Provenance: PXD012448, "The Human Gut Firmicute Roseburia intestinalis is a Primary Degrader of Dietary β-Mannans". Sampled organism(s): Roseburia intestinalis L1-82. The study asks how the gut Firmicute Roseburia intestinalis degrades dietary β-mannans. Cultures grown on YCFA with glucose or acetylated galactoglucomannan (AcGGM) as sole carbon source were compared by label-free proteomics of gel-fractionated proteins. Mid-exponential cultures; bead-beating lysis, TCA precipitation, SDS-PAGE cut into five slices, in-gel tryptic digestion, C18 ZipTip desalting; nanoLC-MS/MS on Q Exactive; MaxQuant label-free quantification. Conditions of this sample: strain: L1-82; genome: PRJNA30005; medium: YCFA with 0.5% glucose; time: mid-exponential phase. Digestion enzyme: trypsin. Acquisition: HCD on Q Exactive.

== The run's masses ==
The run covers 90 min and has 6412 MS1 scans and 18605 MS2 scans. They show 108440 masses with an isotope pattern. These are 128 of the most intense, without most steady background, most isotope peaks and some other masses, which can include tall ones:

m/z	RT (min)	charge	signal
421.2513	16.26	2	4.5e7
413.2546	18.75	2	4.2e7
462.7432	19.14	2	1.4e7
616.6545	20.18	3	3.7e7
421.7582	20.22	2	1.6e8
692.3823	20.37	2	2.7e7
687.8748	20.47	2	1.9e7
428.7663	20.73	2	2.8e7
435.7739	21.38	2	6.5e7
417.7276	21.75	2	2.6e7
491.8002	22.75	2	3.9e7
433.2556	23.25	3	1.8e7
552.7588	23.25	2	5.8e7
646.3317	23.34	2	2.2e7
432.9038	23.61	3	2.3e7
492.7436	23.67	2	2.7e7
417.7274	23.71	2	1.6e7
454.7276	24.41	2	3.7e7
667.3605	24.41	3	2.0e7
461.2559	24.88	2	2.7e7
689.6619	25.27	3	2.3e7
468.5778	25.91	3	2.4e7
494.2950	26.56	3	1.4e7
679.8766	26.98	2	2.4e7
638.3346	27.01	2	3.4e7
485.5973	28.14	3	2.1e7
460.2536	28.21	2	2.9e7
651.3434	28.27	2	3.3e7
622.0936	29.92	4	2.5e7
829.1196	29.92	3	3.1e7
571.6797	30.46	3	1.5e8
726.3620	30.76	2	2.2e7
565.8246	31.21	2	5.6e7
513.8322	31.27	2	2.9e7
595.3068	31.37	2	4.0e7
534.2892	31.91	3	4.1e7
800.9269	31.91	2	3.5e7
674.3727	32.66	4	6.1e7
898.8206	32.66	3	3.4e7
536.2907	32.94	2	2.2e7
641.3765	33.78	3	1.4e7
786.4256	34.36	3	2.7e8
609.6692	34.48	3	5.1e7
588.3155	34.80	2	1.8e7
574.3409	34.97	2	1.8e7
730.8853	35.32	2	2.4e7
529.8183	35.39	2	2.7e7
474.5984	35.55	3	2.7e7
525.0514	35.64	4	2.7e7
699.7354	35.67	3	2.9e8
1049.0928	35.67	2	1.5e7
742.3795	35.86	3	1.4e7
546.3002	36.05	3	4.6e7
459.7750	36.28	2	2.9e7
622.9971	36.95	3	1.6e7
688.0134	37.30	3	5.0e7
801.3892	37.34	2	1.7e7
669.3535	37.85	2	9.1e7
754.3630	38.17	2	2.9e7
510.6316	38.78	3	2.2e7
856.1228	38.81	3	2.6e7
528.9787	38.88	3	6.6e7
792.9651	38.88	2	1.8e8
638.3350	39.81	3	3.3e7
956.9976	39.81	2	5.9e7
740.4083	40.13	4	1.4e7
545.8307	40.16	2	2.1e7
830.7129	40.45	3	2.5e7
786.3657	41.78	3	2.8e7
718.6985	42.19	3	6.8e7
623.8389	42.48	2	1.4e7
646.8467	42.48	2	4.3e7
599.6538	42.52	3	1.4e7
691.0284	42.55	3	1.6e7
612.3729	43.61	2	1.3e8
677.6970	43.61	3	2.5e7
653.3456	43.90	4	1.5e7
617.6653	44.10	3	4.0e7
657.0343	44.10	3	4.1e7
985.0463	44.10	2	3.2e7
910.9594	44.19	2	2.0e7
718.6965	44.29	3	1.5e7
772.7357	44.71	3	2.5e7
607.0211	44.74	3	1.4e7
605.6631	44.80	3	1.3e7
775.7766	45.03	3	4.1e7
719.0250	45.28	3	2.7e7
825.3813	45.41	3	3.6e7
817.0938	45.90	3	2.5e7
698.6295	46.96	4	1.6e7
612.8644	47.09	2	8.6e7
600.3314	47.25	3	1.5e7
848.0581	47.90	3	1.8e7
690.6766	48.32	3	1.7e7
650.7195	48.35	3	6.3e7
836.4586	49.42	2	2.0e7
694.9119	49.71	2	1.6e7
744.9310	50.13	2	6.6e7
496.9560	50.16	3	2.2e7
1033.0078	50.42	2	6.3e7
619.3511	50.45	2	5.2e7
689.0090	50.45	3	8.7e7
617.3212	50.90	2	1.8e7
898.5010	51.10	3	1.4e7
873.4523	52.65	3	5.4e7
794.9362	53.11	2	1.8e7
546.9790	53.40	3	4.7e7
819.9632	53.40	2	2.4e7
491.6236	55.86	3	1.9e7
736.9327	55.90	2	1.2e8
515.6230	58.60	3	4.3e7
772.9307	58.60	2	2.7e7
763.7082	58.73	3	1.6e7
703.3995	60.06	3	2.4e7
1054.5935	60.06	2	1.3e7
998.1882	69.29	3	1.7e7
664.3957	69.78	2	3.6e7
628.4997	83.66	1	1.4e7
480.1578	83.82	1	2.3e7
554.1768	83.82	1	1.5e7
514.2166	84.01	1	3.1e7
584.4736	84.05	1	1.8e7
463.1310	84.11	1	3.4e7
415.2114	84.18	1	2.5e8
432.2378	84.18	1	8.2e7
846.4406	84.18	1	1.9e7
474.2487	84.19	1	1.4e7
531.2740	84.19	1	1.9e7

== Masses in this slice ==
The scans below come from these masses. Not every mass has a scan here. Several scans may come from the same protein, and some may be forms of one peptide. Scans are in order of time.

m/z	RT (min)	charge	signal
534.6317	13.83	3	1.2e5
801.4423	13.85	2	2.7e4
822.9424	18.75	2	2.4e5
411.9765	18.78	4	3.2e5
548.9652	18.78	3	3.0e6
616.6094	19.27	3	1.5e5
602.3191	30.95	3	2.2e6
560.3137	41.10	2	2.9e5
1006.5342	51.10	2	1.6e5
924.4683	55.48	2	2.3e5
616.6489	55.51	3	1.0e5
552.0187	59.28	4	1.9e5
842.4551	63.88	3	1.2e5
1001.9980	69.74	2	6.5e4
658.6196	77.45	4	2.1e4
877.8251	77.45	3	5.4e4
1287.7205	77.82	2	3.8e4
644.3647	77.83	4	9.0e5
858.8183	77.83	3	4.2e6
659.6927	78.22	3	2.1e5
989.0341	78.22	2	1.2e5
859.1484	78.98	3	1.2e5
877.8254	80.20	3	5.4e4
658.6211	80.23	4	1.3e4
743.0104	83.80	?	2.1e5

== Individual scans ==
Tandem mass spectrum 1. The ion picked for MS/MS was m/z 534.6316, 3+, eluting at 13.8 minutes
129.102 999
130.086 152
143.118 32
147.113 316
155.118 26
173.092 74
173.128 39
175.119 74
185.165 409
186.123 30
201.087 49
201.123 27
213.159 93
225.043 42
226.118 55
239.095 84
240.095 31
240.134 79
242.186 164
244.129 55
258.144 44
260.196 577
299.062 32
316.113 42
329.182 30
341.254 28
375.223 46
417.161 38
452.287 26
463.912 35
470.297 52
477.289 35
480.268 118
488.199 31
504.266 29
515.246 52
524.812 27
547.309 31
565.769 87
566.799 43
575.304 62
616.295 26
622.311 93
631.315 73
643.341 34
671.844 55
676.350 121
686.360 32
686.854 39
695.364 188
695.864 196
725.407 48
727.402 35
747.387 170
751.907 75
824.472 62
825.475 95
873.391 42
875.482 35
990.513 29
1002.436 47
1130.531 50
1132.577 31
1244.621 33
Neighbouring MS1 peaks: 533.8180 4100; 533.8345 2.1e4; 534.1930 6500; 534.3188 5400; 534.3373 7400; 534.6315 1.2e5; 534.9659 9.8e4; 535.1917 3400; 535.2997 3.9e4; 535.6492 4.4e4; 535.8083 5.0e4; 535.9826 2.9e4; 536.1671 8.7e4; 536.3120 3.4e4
Top candidate: VLKEAADKATAEDIK
P(correct): 99%
Interpreted peaks:
ion	m/z
y1	147.11
y2	260.20
y3	375.22
y4	504.27
y5	575.30
y6	676.35
y7	747.39
y8	875.48
y9	990.51
y11	1132.58
y11 2+	566.80
y12 2+	631.32
y13 2+	695.36
y13 3+	463.91
y14 2+	751.91
b2	213.16
b3	341.25
b4	470.30
b7	727.40
b13 2+	671.84
y1-H2O	129.10
y1-NH3	130.09
y2-H2O	242.19
y12-H2O 2+	622.31
y13-H2O 2+	686.36
y13-NH3 2+	686.85
b4-H2O	452.29
a2	185.17
internal AT	173.09
internal EA	201.09
internal KE-H2O	240.13
internal DK	244.13
internal KE	258.14
internal AED	316.11
internal KEA	329.18
internal TAED	417.16
y13 2+ iso1	695.86

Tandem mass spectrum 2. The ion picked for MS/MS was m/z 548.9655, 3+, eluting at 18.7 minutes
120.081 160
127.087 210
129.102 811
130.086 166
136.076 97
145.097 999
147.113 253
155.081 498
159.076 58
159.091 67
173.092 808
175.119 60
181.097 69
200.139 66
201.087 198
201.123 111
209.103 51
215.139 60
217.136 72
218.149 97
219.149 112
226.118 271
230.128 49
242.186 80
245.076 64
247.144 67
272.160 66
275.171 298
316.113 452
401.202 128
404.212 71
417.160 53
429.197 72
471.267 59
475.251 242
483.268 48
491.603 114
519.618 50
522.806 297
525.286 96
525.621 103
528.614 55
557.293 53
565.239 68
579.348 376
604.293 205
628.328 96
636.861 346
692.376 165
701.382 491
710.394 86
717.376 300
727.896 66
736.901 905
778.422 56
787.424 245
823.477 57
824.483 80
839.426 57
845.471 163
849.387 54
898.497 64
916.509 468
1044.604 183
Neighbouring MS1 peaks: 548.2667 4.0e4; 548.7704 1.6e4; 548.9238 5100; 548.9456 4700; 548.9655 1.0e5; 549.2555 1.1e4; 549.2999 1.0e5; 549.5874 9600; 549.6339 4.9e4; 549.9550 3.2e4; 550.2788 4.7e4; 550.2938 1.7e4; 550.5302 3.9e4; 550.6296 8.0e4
Top candidate: ATAEDIKAKLEAEGAK
P(correct): 99%
Interpreted peaks:
ion	m/z
y1	147.11
y2	218.15
y3	275.17
y4	404.21
y5	475.25
y6	604.29
y7	717.38
y8	845.47
y9	916.51
y10	1044.60
y10 2+	522.81
y11 2+	579.35
y12 2+	636.86
y13 2+	701.38
y14 2+	736.90
y14 3+	491.60
y15 2+	787.42
y15 3+	525.29
b2	173.09
y1-H2O	129.10
y1-NH3	130.09
y2-H2O	200.14
y2-NH3	201.12
y9-H2O	898.50
y13-H2O 2+	692.38
y14-H2O 2+	727.90
y15-H2O 2+	778.42
b2-H2O	155.08
b3-H2O	226.12
a2	145.10
internal AE	201.09
internal IK	242.19
internal ED	245.08
internal AED	316.11
internal TAED	417.16
internal AEDI	429.20
y15 3+ iso1	525.62

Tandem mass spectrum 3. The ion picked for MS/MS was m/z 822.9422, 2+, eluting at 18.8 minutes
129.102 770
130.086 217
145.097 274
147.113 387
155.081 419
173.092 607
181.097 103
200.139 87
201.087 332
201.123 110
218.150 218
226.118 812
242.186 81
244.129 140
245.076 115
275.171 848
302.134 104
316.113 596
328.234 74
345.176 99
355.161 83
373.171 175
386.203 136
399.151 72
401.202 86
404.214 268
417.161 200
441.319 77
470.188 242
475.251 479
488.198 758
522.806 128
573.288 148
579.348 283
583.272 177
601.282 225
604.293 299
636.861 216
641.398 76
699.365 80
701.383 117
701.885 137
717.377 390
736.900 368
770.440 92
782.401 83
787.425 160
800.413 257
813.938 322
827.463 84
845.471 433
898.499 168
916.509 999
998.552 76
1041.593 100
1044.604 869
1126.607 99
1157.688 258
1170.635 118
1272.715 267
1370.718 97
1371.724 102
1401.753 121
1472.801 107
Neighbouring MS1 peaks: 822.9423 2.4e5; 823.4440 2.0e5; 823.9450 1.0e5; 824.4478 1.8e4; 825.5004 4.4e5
Same neutral mass as scan 2, at another charge and at about the same time. Shared peaks include scan 2's y9, y10, y10 2+, y11 2+, y12 2+, y13 2+, y14 2+ and y15 2+.
Top candidate: ATAEDIKAKLEAEGAK
P(correct): 99%
Interpreted peaks:
ion	m/z
y1	147.11
y2	218.15
y3	275.17
y4	404.21
y5	475.25
y6	604.29
y7	717.38
y8	845.47
y9	916.51
y10	1044.60
y10 2+	522.81
y11	1157.69
y11 2+	579.35
y12	1272.72
y12 2+	636.86
y13	1401.75
y13 2+	701.38
y14	1472.80
y14 2+	736.90
y15 2+	787.43
b2	173.09
b3	244.13
b4	373.17
b5	488.20
b6	601.28
b8	800.41
b10	1041.59
b11	1170.64
b13	1370.72
y1-H2O	129.10
y1-NH3	130.09
y2-H2O	200.14
y2-NH3	201.12
y4-H2O	386.20
y7-H2O	699.37
y8-H2O	827.46
y9-H2O	898.50
b2-H2O	155.08
b3-H2O	226.12
b4-H2O	355.16
b5-H2O	470.19
b6-H2O	583.27
b8-H2O	782.40
a2	145.10
a4	345.18
a6	573.29
precursor-H2O 2+	813.94
internal AE	201.09
internal IK	242.19
internal ED	245.08
internal TAE	302.13
internal AED	316.11
internal KAK	328.23
internal TAED	417.16
internal IKAK	441.32
y13 2+ iso1	701.89
b13 iso1	1371.72

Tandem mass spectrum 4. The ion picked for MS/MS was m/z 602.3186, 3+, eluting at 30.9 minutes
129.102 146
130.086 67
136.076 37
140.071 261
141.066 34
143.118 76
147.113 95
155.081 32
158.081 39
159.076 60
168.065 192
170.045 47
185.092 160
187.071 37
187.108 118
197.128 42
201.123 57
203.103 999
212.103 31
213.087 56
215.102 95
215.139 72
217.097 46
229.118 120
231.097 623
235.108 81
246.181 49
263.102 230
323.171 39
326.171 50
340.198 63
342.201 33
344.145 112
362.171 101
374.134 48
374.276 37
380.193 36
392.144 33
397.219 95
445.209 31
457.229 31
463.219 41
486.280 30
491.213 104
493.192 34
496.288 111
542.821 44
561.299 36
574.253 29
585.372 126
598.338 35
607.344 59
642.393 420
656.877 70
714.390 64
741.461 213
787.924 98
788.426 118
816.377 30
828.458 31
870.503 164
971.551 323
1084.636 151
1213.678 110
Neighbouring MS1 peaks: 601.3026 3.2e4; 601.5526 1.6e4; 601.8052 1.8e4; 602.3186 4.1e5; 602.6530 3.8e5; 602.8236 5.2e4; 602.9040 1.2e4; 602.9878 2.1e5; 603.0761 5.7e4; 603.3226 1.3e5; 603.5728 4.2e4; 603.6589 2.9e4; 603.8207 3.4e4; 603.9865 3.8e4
Top candidate: TEFDVELTEVGPNKVK
P(correct): 99%
Interpreted peaks:
ion	m/z
y1	147.11
y2	246.18
y3	374.28
y5	585.37
y6	642.39
y7	741.46
y8	870.50
y9	971.55
y9 2+	486.28
y10	1084.64
y10 2+	542.82
y11	1213.68
y11 2+	607.34
y12 2+	656.88
y13 2+	714.39
y14 2+	787.92
b2	231.10
b4	493.19
y1-H2O	129.10
y1-NH3	130.09
y11-H2O 2+	598.34
b2-H2O	213.09
b5-H2O	574.25
b7-H2O	816.38
a2	203.10
internal GP	155.08
internal DV-CO	187.11
internal LT-H2O	197.13
internal VE-CO	201.12
internal PN	212.10
internal DV	215.10
internal LT	215.14
internal VE	229.12
internal FD-CO	235.11
internal FD	263.10
internal PNK	340.20
internal VEL	342.20
internal DVE	344.15
internal FDV	362.17
internal EFD-H2O	374.13
internal EFD	392.14
internal GPNK	397.22
internal DVEL	457.23
internal EFDV	491.21
y14 2+ iso1	788.43

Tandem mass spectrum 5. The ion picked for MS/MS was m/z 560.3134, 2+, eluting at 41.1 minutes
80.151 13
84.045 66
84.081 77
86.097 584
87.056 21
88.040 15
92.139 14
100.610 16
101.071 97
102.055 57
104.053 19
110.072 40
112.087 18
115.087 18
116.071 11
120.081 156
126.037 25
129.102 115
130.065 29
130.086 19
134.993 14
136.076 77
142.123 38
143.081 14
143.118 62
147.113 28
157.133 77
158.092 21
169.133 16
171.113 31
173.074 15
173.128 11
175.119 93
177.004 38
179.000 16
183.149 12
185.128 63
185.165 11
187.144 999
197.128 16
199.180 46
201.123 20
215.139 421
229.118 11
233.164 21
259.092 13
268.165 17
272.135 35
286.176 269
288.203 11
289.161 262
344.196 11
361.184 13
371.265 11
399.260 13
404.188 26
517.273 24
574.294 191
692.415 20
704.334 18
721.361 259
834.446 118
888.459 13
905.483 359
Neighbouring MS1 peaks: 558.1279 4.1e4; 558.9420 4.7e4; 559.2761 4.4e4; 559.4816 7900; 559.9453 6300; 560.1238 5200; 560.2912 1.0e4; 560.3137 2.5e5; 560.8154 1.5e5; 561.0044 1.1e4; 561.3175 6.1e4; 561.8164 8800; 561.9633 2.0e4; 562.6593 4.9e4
Top candidate: TIALFGLDNR
P(correct): 99%
Interpreted peaks:
ion	m/z
y1	175.12
y2	289.16
y3	404.19
y4	517.27
y5	574.29
y6	721.36
y6 2+	361.18
y7	834.45
y8	905.48
b2	215.14
b3	286.18
b4	399.26
y1-NH3	158.09
y2-NH3	272.14
y6-NH3	704.33
y8-NH3	888.46
b2-H2O	197.13
b3-H2O	268.17
a2	187.14
a4	371.27
internal GL-CO	143.12
internal IA-CO	157.13
internal GL	171.11
internal IA	185.13
internal LD-CO	201.12
internal LD	229.12
imm L/I	86.10
imm N	87.06
imm D	88.04
imm R-NH3	112.09
imm F	120.08

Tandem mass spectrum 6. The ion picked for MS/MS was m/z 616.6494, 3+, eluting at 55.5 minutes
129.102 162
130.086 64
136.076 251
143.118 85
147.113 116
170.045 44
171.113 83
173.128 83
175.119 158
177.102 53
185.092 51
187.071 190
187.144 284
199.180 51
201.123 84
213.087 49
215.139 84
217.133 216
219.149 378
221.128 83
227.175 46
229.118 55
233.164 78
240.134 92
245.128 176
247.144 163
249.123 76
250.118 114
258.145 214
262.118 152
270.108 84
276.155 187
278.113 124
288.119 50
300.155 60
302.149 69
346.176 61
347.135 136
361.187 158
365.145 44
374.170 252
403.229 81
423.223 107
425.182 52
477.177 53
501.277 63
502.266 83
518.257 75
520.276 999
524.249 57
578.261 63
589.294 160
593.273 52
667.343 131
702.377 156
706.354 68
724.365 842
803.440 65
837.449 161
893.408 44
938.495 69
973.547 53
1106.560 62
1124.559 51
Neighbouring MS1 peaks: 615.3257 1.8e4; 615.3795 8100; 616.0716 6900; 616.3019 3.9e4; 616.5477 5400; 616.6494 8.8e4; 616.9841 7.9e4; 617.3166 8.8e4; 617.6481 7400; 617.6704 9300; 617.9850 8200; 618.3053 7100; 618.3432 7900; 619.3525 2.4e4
Top candidate: VFNYSLGETIGFPFEK
P(correct): 99%
Interpreted peaks:
ion	m/z
y1	147.11
y2	276.16
y3	423.22
y4	520.28
y5	667.34
y7	837.45
y8	938.50
b2	247.14
b3	361.19
b4	524.25
b6	724.37
b10	1124.56
y1-H2O	129.10
y1-NH3	130.09
y2-H2O	258.15
y4-H2O	502.27
b5-H2O	593.27
b6-H2O	706.35
b8-NH3	893.41
b10-H2O	1106.56
a2	219.15
internal LG-CO	143.12
internal LG	171.11
internal SL-CO	173.13
internal GE	187.07
internal TI-CO	187.14
internal SL	201.12
internal TI	215.14
internal FP-CO	217.13
internal FP	245.13
internal NY-CO	250.12
internal FN	262.12
internal GET-H2O	270.11
internal NY	278.11
internal GET	288.12
internal LGE	300.16
internal GFP	302.15
internal NYS-H2O	347.14
internal NYS	365.15
internal PFE	374.17
internal FNY	425.18
imm Y	136.08

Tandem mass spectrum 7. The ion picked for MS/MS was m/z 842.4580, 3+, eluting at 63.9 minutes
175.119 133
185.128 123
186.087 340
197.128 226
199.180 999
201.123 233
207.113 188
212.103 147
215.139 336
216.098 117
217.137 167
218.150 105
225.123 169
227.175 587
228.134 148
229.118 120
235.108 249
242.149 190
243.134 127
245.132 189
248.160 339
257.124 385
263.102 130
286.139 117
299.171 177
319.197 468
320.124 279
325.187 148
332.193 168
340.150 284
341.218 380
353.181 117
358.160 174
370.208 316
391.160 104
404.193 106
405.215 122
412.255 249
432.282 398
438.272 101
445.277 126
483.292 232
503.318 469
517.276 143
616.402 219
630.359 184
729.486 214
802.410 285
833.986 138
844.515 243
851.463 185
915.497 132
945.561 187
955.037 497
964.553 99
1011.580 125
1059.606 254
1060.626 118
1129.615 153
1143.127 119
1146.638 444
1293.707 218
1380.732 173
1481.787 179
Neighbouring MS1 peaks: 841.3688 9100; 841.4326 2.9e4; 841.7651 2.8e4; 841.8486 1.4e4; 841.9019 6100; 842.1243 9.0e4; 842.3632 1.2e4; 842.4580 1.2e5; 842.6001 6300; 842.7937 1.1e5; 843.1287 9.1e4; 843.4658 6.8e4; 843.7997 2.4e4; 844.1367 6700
Top candidate: LINAAFGDIQTSFSNTDLLALATK as its M+1 isotope
P(correct): 98%
Interpreted peaks:
ion	m/z
y2	248.16
y3	319.20
y4	432.28
y5	503.32
y6	616.40
y7	729.49
y8	844.52
y9	945.56
y10	1059.61
y11	1146.64
y12	1293.71
y13	1380.73
y14	1481.79
b2	227.18
b3	341.22
b4	412.26
b5	483.29
b6	630.36
b8	802.41
b9	915.50
y11-NH3	1129.62
a2	199.18
internal LA	185.13
internal NA	186.09
internal DI-CO	201.12
internal SF-CO	207.11
internal NT	216.10
internal IN	228.13
internal DI	229.12
internal SF	235.11
internal IQ	242.15
internal NAA	257.12
internal GDI	286.14
internal INA	299.17
internal FGD	320.12
internal INAA	370.21
internal AFGD	391.16
internal NAAF	404.19

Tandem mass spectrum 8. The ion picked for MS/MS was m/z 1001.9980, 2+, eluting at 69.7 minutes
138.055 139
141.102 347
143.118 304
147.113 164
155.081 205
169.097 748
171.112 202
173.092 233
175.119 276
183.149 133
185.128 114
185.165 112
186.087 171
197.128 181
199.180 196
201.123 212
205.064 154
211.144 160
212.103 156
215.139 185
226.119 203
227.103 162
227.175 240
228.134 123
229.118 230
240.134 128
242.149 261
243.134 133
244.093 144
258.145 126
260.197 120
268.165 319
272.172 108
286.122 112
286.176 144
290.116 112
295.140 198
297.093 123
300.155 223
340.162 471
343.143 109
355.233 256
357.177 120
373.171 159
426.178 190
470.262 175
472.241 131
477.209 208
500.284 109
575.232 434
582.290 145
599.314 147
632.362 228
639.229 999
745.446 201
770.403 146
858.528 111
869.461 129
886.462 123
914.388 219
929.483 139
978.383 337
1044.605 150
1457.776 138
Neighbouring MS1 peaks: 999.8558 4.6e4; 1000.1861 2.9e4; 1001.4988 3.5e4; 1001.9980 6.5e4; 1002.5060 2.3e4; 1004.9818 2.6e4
Top candidate: none found

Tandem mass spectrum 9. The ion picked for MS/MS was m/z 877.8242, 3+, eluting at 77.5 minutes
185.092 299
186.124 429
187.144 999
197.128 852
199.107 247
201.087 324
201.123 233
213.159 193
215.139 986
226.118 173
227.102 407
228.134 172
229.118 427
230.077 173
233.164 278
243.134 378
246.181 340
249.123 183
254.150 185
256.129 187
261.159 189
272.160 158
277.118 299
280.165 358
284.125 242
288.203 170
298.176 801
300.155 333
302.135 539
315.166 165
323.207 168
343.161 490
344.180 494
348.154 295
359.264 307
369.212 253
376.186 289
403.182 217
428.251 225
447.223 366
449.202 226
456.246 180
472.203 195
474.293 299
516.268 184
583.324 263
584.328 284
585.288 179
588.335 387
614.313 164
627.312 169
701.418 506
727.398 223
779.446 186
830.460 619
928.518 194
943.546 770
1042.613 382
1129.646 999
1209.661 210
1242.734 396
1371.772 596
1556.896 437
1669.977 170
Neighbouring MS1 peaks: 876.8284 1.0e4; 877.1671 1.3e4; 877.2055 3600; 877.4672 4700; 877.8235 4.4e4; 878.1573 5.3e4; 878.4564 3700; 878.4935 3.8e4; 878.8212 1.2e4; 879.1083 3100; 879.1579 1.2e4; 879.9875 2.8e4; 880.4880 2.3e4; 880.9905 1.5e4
Top candidate: LTTAEFIDAIK[Carbamidomethyl]ELSVLELNDLVK
P(correct): 85%
Interpreted peaks:
ion	m/z
y2	246.18
y3	359.26
y4	474.29
y5	588.34
y6	701.42
y7	830.46
y8	943.55
y9	1042.61
y10	1129.65
y11	1242.73
y12	1371.77
y13	1556.90
y14	1669.98
y16 2+	928.52
b2	215.14
b5	516.27
b2-H2O	197.13
b3-H2O	298.18
b4-H2O	369.21
a2	187.14
internal AE	201.09
internal LS	201.12
internal VL	213.16
internal LN	228.13
internal ID	229.12
internal ND	230.08
internal FI-CO	233.16
internal EL	243.13
internal EF-CO	249.12
internal FI	261.16
internal EF	277.12
internal TAE-H2O	284.13
internal IDA	300.16
internal TAE	302.14
internal K[Carbamidomethyl]E	315.17
internal LND	343.16
internal AEF	348.15
internal FID	376.19
internal TTAE	403.18
internal IK[Carbamidomethyl]E	428.25
internal FIDA	447.22
internal TAEF	449.20
internal LNDL	456.25
internal ELND	472.20

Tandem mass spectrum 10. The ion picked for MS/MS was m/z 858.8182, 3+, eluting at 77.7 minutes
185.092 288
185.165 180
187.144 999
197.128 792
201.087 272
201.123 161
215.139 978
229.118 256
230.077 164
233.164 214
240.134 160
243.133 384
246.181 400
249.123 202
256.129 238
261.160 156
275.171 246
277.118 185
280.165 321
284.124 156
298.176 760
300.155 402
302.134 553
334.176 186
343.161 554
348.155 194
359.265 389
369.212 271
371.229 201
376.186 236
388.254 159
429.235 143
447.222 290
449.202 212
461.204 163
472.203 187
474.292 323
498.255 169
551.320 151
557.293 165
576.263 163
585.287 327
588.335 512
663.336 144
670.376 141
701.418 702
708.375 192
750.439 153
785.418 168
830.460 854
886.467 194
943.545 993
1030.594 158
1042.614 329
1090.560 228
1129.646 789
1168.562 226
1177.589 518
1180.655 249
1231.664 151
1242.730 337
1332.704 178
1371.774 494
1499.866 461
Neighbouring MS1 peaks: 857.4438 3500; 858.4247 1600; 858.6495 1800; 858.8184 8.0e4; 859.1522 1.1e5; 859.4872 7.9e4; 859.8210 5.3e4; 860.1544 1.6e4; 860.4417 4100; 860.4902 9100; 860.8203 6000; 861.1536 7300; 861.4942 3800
Compared with scan 9, this peptide measures about 57.02 Da lighter. Shared peaks include scan 9's y5, y6, y7, y8, y9, y10, y11 and y12. Shifted by that mass: that scan's y13 to 1499.87.
Top candidate: LTTAEFIDAIKELSVLELNDLVK
P(correct): 99%
Interpreted peaks:
ion	m/z
y2	246.18
y3	359.27
y4	474.29
y5	588.34
y6	701.42
y7	830.46
y8	943.55
y9	1042.61
y10	1129.65
y11	1242.73
y12	1371.77
y13	1499.87
y13 2+	750.44
y21 2+	1180.66
b2	215.14
b6	663.34
b12	1332.70
b2-H2O	197.13
b3-H2O	298.18
b4-H2O	369.21
b5-H2O	498.26
a2	187.14
internal AE	201.09
internal LS	201.12
internal ID	229.12
internal ND	230.08
internal FI-CO	233.16
internal EL	243.13
internal EF-CO	249.12
internal FI	261.16
internal EF	277.12
internal TAE-H2O	284.12
internal IDA	300.16
internal TAE	302.13
internal LND	343.16
internal AEF	348.16
internal IKE	371.23
internal FID	376.19
internal ELSV	429.24
internal FIDA	447.22
internal TAEF	449.20
internal ELND	472.20

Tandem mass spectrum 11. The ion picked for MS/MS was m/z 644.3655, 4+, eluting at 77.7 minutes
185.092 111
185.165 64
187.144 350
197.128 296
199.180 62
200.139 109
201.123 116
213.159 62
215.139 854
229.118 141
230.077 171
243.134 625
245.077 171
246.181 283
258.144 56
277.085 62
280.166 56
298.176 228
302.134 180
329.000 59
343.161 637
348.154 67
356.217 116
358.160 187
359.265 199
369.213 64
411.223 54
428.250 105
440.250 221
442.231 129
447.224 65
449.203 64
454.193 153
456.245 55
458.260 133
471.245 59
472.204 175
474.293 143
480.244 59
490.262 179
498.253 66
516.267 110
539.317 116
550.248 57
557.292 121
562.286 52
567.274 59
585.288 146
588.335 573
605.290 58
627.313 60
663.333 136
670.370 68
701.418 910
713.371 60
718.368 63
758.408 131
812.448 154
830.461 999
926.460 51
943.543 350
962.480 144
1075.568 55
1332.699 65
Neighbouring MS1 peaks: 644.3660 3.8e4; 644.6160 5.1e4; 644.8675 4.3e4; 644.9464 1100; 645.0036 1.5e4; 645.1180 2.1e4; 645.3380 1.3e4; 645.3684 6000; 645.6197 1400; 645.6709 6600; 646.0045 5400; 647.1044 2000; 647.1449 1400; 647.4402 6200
Same neutral mass as scan 10, at another charge and at about the same time. Shared peaks include scan 10's b12, y2, y3, y4, y5, y6, y7 and y8.
Top candidate: LTTAEFIDAIKELSVLELNDLVK
P(correct): 99%
Interpreted peaks:
ion	m/z
y2	246.18
y3	359.27
y4	474.29
y5	588.34
y6	701.42
y7	830.46
y8	943.54
b2	215.14
b5	516.27
b6	663.33
b9	962.48
b10	1075.57
b12	1332.70
y7-H2O	812.45
b2-H2O	197.13
b3-H2O	298.18
b4-H2O	369.21
b5-H2O	498.25
b7-H2O	758.41
a2	187.14
internal VL-CO	185.17
internal LS	201.12
internal VL	213.16
internal ID	229.12
internal ND	230.08
internal EL	243.13
internal KE	258.14
internal TAE	302.13
internal LND	343.16
internal AEF	348.15
internal LEL	356.22
internal DAIK	428.25
internal NDLV	442.23
internal FIDA	447.22
internal TAEF	449.20
internal LNDL	456.25
internal KELS	458.26
internal ELND	472.20

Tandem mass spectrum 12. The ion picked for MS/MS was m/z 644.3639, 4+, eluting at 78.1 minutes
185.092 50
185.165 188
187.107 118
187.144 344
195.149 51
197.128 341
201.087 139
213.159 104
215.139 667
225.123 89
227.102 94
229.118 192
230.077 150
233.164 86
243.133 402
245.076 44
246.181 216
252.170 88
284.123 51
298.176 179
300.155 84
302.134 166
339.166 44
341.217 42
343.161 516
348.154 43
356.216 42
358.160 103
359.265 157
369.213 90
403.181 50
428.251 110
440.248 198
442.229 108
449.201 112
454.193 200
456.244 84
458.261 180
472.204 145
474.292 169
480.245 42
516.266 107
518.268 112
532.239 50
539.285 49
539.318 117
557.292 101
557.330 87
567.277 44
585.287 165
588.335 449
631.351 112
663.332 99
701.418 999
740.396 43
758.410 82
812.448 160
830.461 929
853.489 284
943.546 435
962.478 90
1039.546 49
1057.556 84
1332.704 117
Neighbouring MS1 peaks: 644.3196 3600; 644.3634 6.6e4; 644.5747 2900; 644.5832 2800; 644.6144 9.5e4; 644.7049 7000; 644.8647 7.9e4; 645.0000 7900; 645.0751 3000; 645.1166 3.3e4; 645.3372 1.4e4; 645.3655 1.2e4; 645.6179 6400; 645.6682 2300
The same neutral mass as scan 10, at another charge and at about the same time. Shared peaks include scan 10's b12, y2, y3, y4, y5, y6, y7 and y8.
Top candidate: LTTAEFIDAIKELSVLELNDLVK
P(correct): 99%
Interpreted peaks:
ion	m/z
y2	246.18
y3	359.27
y4	474.29
y5	588.34
y6	701.42
y7	830.46
y8	943.55
b2	215.14
b5	516.27
b6	663.33
b9	962.48
b12	1332.70
y7-H2O	812.45
b2-H2O	197.13
b3-H2O	298.18
b4-H2O	369.21
b7-H2O	758.41
b10-H2O	1057.56
a2	187.14
internal VL-CO	185.17
internal SV	187.11
internal AE	201.09
internal VL	213.16
internal EL-H2O	225.12
internal ID	229.12
internal ND	230.08
internal EL	243.13
internal TAE-H2O	284.12
internal IDA	300.16
internal TAE	302.13
internal LND	343.16
internal AEF	348.15
internal LEL	356.22
internal TTAE	403.18
internal DAIK	428.25
internal NDLV	442.23
internal TAEF	449.20
internal LNDL	456.24
internal KELS	458.26
internal ELND	472.20

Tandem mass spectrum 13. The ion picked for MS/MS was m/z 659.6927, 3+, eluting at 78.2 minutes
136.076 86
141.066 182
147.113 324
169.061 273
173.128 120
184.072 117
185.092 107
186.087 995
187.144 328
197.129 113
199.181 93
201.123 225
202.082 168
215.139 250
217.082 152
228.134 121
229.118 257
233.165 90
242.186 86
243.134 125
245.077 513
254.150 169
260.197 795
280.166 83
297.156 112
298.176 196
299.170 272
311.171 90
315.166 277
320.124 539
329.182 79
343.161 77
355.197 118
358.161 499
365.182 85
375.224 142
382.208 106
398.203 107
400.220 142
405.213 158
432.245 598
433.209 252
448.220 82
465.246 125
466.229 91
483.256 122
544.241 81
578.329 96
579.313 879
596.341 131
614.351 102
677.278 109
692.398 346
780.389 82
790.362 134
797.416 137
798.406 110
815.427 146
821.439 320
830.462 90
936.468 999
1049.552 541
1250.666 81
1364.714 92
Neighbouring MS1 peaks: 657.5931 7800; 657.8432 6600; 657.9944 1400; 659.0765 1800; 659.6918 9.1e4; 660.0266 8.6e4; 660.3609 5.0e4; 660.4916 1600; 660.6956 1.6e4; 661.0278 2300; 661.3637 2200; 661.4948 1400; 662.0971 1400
Top candidate: ANLTTINSLIDELFGDIK
P(correct): 99%
Interpreted peaks:
ion	m/z
y1	147.11
y2	260.20
y3	375.22
y4	432.25
y5	579.31
y6	692.40
y7	821.44
y8	936.47
y9	1049.55
b2	186.09
b3	299.17
b4	400.22
b6	614.35
b8	815.43
y2-H2O	242.19
b2-NH3	169.06
b4-H2O	382.21
b5-H2O	483.26
b6-H2O	596.34
b8-H2O	797.42
b8-NH3	798.41
internal SL-CO	173.13
internal NS-H2O	184.07
internal LT-CO	187.14
internal LT-H2O	197.13
internal SL	201.12
internal NS	202.08
internal LT	215.14
internal DE-CO	217.08
internal NL	228.13
internal ID	229.12
internal EL	243.13
internal DE	245.08
internal INS-H2O	297.16
internal NLT-H2O	311.17
internal INS	315.17
internal FGD	320.12
internal NLT	329.18
internal IDE	358.16
internal LFGD	433.21

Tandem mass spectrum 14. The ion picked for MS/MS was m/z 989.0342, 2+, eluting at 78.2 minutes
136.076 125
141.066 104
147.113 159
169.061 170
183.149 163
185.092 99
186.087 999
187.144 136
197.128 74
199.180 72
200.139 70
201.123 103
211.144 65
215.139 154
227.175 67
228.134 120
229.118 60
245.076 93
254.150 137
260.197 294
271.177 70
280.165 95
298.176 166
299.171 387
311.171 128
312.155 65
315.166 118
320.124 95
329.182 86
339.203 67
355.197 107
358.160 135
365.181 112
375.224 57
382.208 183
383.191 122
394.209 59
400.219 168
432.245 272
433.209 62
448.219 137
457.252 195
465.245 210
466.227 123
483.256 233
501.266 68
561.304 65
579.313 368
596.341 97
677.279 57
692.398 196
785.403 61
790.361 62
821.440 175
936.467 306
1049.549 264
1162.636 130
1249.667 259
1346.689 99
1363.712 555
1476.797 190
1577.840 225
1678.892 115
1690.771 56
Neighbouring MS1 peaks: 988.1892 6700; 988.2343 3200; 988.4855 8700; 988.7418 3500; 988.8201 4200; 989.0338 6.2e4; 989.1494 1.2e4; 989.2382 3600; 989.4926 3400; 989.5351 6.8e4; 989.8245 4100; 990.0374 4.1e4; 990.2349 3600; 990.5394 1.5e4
Same neutral mass as scan 13, in a different charge state and at about the same time. The peaks in common include that scan's y2, y3, y4, y5, y6, y7, y8 and y9.
Top candidate: ANLTTINSLIDELFGDIK
P(correct): 99%
Interpreted peaks:
ion	m/z
y1	147.11
y2	260.20
y3	375.22
y4	432.25
y5	579.31
y6	692.40
y7	821.44
y8	936.47
y9	1049.55
y10	1162.64
y11	1249.67
y12	1363.71
y13	1476.80
y14	1577.84
y15	1678.89
b2	186.09
b3	299.17
b4	400.22
b5	501.27
y5-H2O	561.30
y12-NH3	1346.69
b2-NH3	169.06
b4-H2O	382.21
b4-NH3	383.19
b5-H2O	483.26
b6-H2O	596.34
a3	271.18
internal LT-CO	187.14
internal LT-H2O	197.13
internal LI-CO	199.18
internal NL-CO	200.14
internal SL	201.12
internal LT	215.14
internal LI	227.18
internal NL	228.13
internal ID	229.12
internal DE	245.08
internal NLT-H2O	311.17
internal INS	315.17
internal FGD	320.12
internal NLT	329.18
internal IDE	358.16
internal LFGD	433.21

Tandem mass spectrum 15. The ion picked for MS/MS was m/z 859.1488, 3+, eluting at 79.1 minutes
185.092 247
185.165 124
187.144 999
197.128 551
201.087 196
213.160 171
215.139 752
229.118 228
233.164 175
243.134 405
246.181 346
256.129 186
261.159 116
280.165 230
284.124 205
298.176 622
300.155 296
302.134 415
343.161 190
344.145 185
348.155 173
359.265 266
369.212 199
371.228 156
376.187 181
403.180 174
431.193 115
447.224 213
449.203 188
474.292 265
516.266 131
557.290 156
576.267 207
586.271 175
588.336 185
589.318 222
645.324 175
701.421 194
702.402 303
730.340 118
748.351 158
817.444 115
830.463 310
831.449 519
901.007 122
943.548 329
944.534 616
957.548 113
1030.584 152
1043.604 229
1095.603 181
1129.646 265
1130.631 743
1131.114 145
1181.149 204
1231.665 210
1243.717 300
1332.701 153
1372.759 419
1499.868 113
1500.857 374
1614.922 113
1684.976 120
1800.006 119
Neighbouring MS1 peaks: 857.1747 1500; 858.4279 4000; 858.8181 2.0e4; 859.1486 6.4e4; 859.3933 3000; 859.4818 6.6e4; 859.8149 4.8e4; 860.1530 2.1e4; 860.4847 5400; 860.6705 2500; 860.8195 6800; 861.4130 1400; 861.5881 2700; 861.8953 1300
Compared with scan 11, this peptide measures about 0.99 Da heavier. The peaks in common include that scan's b2, b5, b12, y2, y3 and y4. Moved by the same mass: scan 11's y5 to 589.32, y6 to 702.40, y7 to 831.45, y8 to 944.53.
Top candidate: LTTAEFIDAIKELSVLELN[Deamidated]DLVK
P(correct): 90%
Interpreted peaks:
ion	m/z
y2	246.18
y3	359.27
y4	474.29
y5	589.32
y6	702.40
y7	831.45
y8	944.53
y9	1043.60
y10	1130.63
y11	1243.72
y12	1372.76
y13	1500.86
y15	1684.98
y16	1800.01
y18 2+	1030.58
y21 2+	1181.15
y22 2+	1231.67
b2	215.14
b5	516.27
b12	1332.70
b2-H2O	197.13
b3-H2O	298.18
b4-H2O	369.21
b6-H2O	645.32
a2	187.14
internal VL-CO	185.17
internal AE	201.09
internal VL	213.16
internal ID	229.12
internal FI-CO	233.16
internal EL	243.13
internal FI	261.16
internal TAE-H2O	284.12
internal IDA	300.16
internal TAE	302.13
internal LN[Deamidated]D	344.15
internal AEF	348.16
internal IKE	371.23
internal FID	376.19
internal TTAE	403.18
internal FIDA	447.22
internal TAEF	449.20

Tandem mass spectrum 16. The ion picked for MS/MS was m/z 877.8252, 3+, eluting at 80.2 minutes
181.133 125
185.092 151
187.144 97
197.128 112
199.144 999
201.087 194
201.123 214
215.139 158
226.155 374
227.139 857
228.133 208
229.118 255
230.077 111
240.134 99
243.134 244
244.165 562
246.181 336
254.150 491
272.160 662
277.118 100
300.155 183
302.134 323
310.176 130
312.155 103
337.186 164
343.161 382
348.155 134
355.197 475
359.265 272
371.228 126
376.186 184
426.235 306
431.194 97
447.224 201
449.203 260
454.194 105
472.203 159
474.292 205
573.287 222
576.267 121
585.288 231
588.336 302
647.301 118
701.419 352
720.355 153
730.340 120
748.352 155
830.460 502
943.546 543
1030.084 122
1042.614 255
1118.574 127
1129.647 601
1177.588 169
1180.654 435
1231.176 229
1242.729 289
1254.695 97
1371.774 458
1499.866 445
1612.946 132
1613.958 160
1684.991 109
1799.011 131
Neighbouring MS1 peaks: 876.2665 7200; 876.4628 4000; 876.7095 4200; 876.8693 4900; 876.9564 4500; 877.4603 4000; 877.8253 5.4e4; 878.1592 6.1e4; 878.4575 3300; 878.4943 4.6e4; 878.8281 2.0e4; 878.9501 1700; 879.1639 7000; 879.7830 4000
The same precursor as scan 9, but 3 min later. A modification may sit on another residue here, which would move the fragments between the two sites. Recurring here: scan 9's y5, y6, y7, y8, y9, y10, y11 and y12.
Top candidate: [Carbamidomethyl]-LTTAEFIDAIKELSVLELNDLVK
P(correct): 85%
Interpreted peaks:
ion	m/z
y2	246.18
y3	359.27
y4	474.29
y5	588.34
y6	701.42
y7	830.46
y8	943.55
y9	1042.61
y10	1129.65
y11	1242.73
y12	1371.77
y13	1499.87
y14	1612.95
y16	1799.01
y18 2+	1030.08
y21 2+	1180.65
y22 2+	1231.18
b2	272.16
b5	573.29
b6	720.36
b2-H2O	254.15
b3-H2O	355.20
b4-H2O	426.24
a2	244.17
internal AE	201.09
internal LS	201.12
internal EL-CO	215.14
internal LN	228.13
internal ID	229.12
internal ND	230.08
internal EL	243.13
internal EF	277.12
internal IDA	300.16
internal TAE	302.13
internal LND	343.16
internal AEF	348.16
internal IKE	371.23
internal FID	376.19
internal FIDA	447.22
internal TAEF	449.20
internal ELND	472.20
y14 iso1	1613.96

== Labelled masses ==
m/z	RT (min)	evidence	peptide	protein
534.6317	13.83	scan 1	VLKEAADKATAEDIK	rplL
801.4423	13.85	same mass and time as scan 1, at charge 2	VLKEAADKATAEDIK	rplL
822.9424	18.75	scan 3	ATAEDIKAKLEAEGAK	rplL
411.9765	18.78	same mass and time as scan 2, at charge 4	ATAEDIKAKLEAEGAK	rplL
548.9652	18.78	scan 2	ATAEDIKAKLEAEGAK	rplL
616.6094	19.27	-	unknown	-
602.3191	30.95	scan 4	TEFDVELTEVGPNKVK	rplL
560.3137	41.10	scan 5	TIALFGLDNR	yvhJ
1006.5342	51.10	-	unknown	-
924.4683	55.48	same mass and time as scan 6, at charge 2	VFNYSLGETIGFPFEK	yvhJ
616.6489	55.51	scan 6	VFNYSLGETIGFPFEK	yvhJ
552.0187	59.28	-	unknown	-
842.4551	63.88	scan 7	LINAAFGDIQTSFSNTDLLALATK as its M+1 isotope	a variant or close relative of yvhJ
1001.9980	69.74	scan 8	unknown	-
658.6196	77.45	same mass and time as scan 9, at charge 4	LTTAEFIDAIK[Carbamidomethyl]ELSVLELNDLVK	rplL
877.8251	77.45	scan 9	LTTAEFIDAIK[Carbamidomethyl]ELSVLELNDLVK	rplL
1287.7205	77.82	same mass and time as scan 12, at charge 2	LTTAEFIDAIKELSVLELNDLVK	rplL
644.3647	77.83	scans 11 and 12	LTTAEFIDAIKELSVLELNDLVK	rplL
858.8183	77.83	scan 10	LTTAEFIDAIKELSVLELNDLVK	rplL
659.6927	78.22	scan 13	ANLTTINSLIDELFGDIK	yvhJ
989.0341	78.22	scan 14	ANLTTINSLIDELFGDIK	yvhJ
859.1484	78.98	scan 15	LTTAEFIDAIKELSVLELN[Deamidated]DLVK	rplL
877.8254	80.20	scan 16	[Carbamidomethyl]-LTTAEFIDAIKELSVLELNDLVK	rplL
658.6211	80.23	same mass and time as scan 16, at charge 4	[Carbamidomethyl]-LTTAEFIDAIKELSVLELNDLVK	rplL
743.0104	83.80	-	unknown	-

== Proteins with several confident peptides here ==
- Scans 1, 2, 3, 4, 9, 10, 11, 12, 15 and 16: 4 peptides of Large ribosomal subunit protein bL12 (rplL, C7G6S2). These scans cover residues 4-26, 57-72 and 98-121 of its 125 residues.
- Scans 5, 6, 7, 13 and 14: 4 peptides of Cell envelope-like function transcriptional attenuator common domain protein (yvhJ, C7G773) or of its close relatives.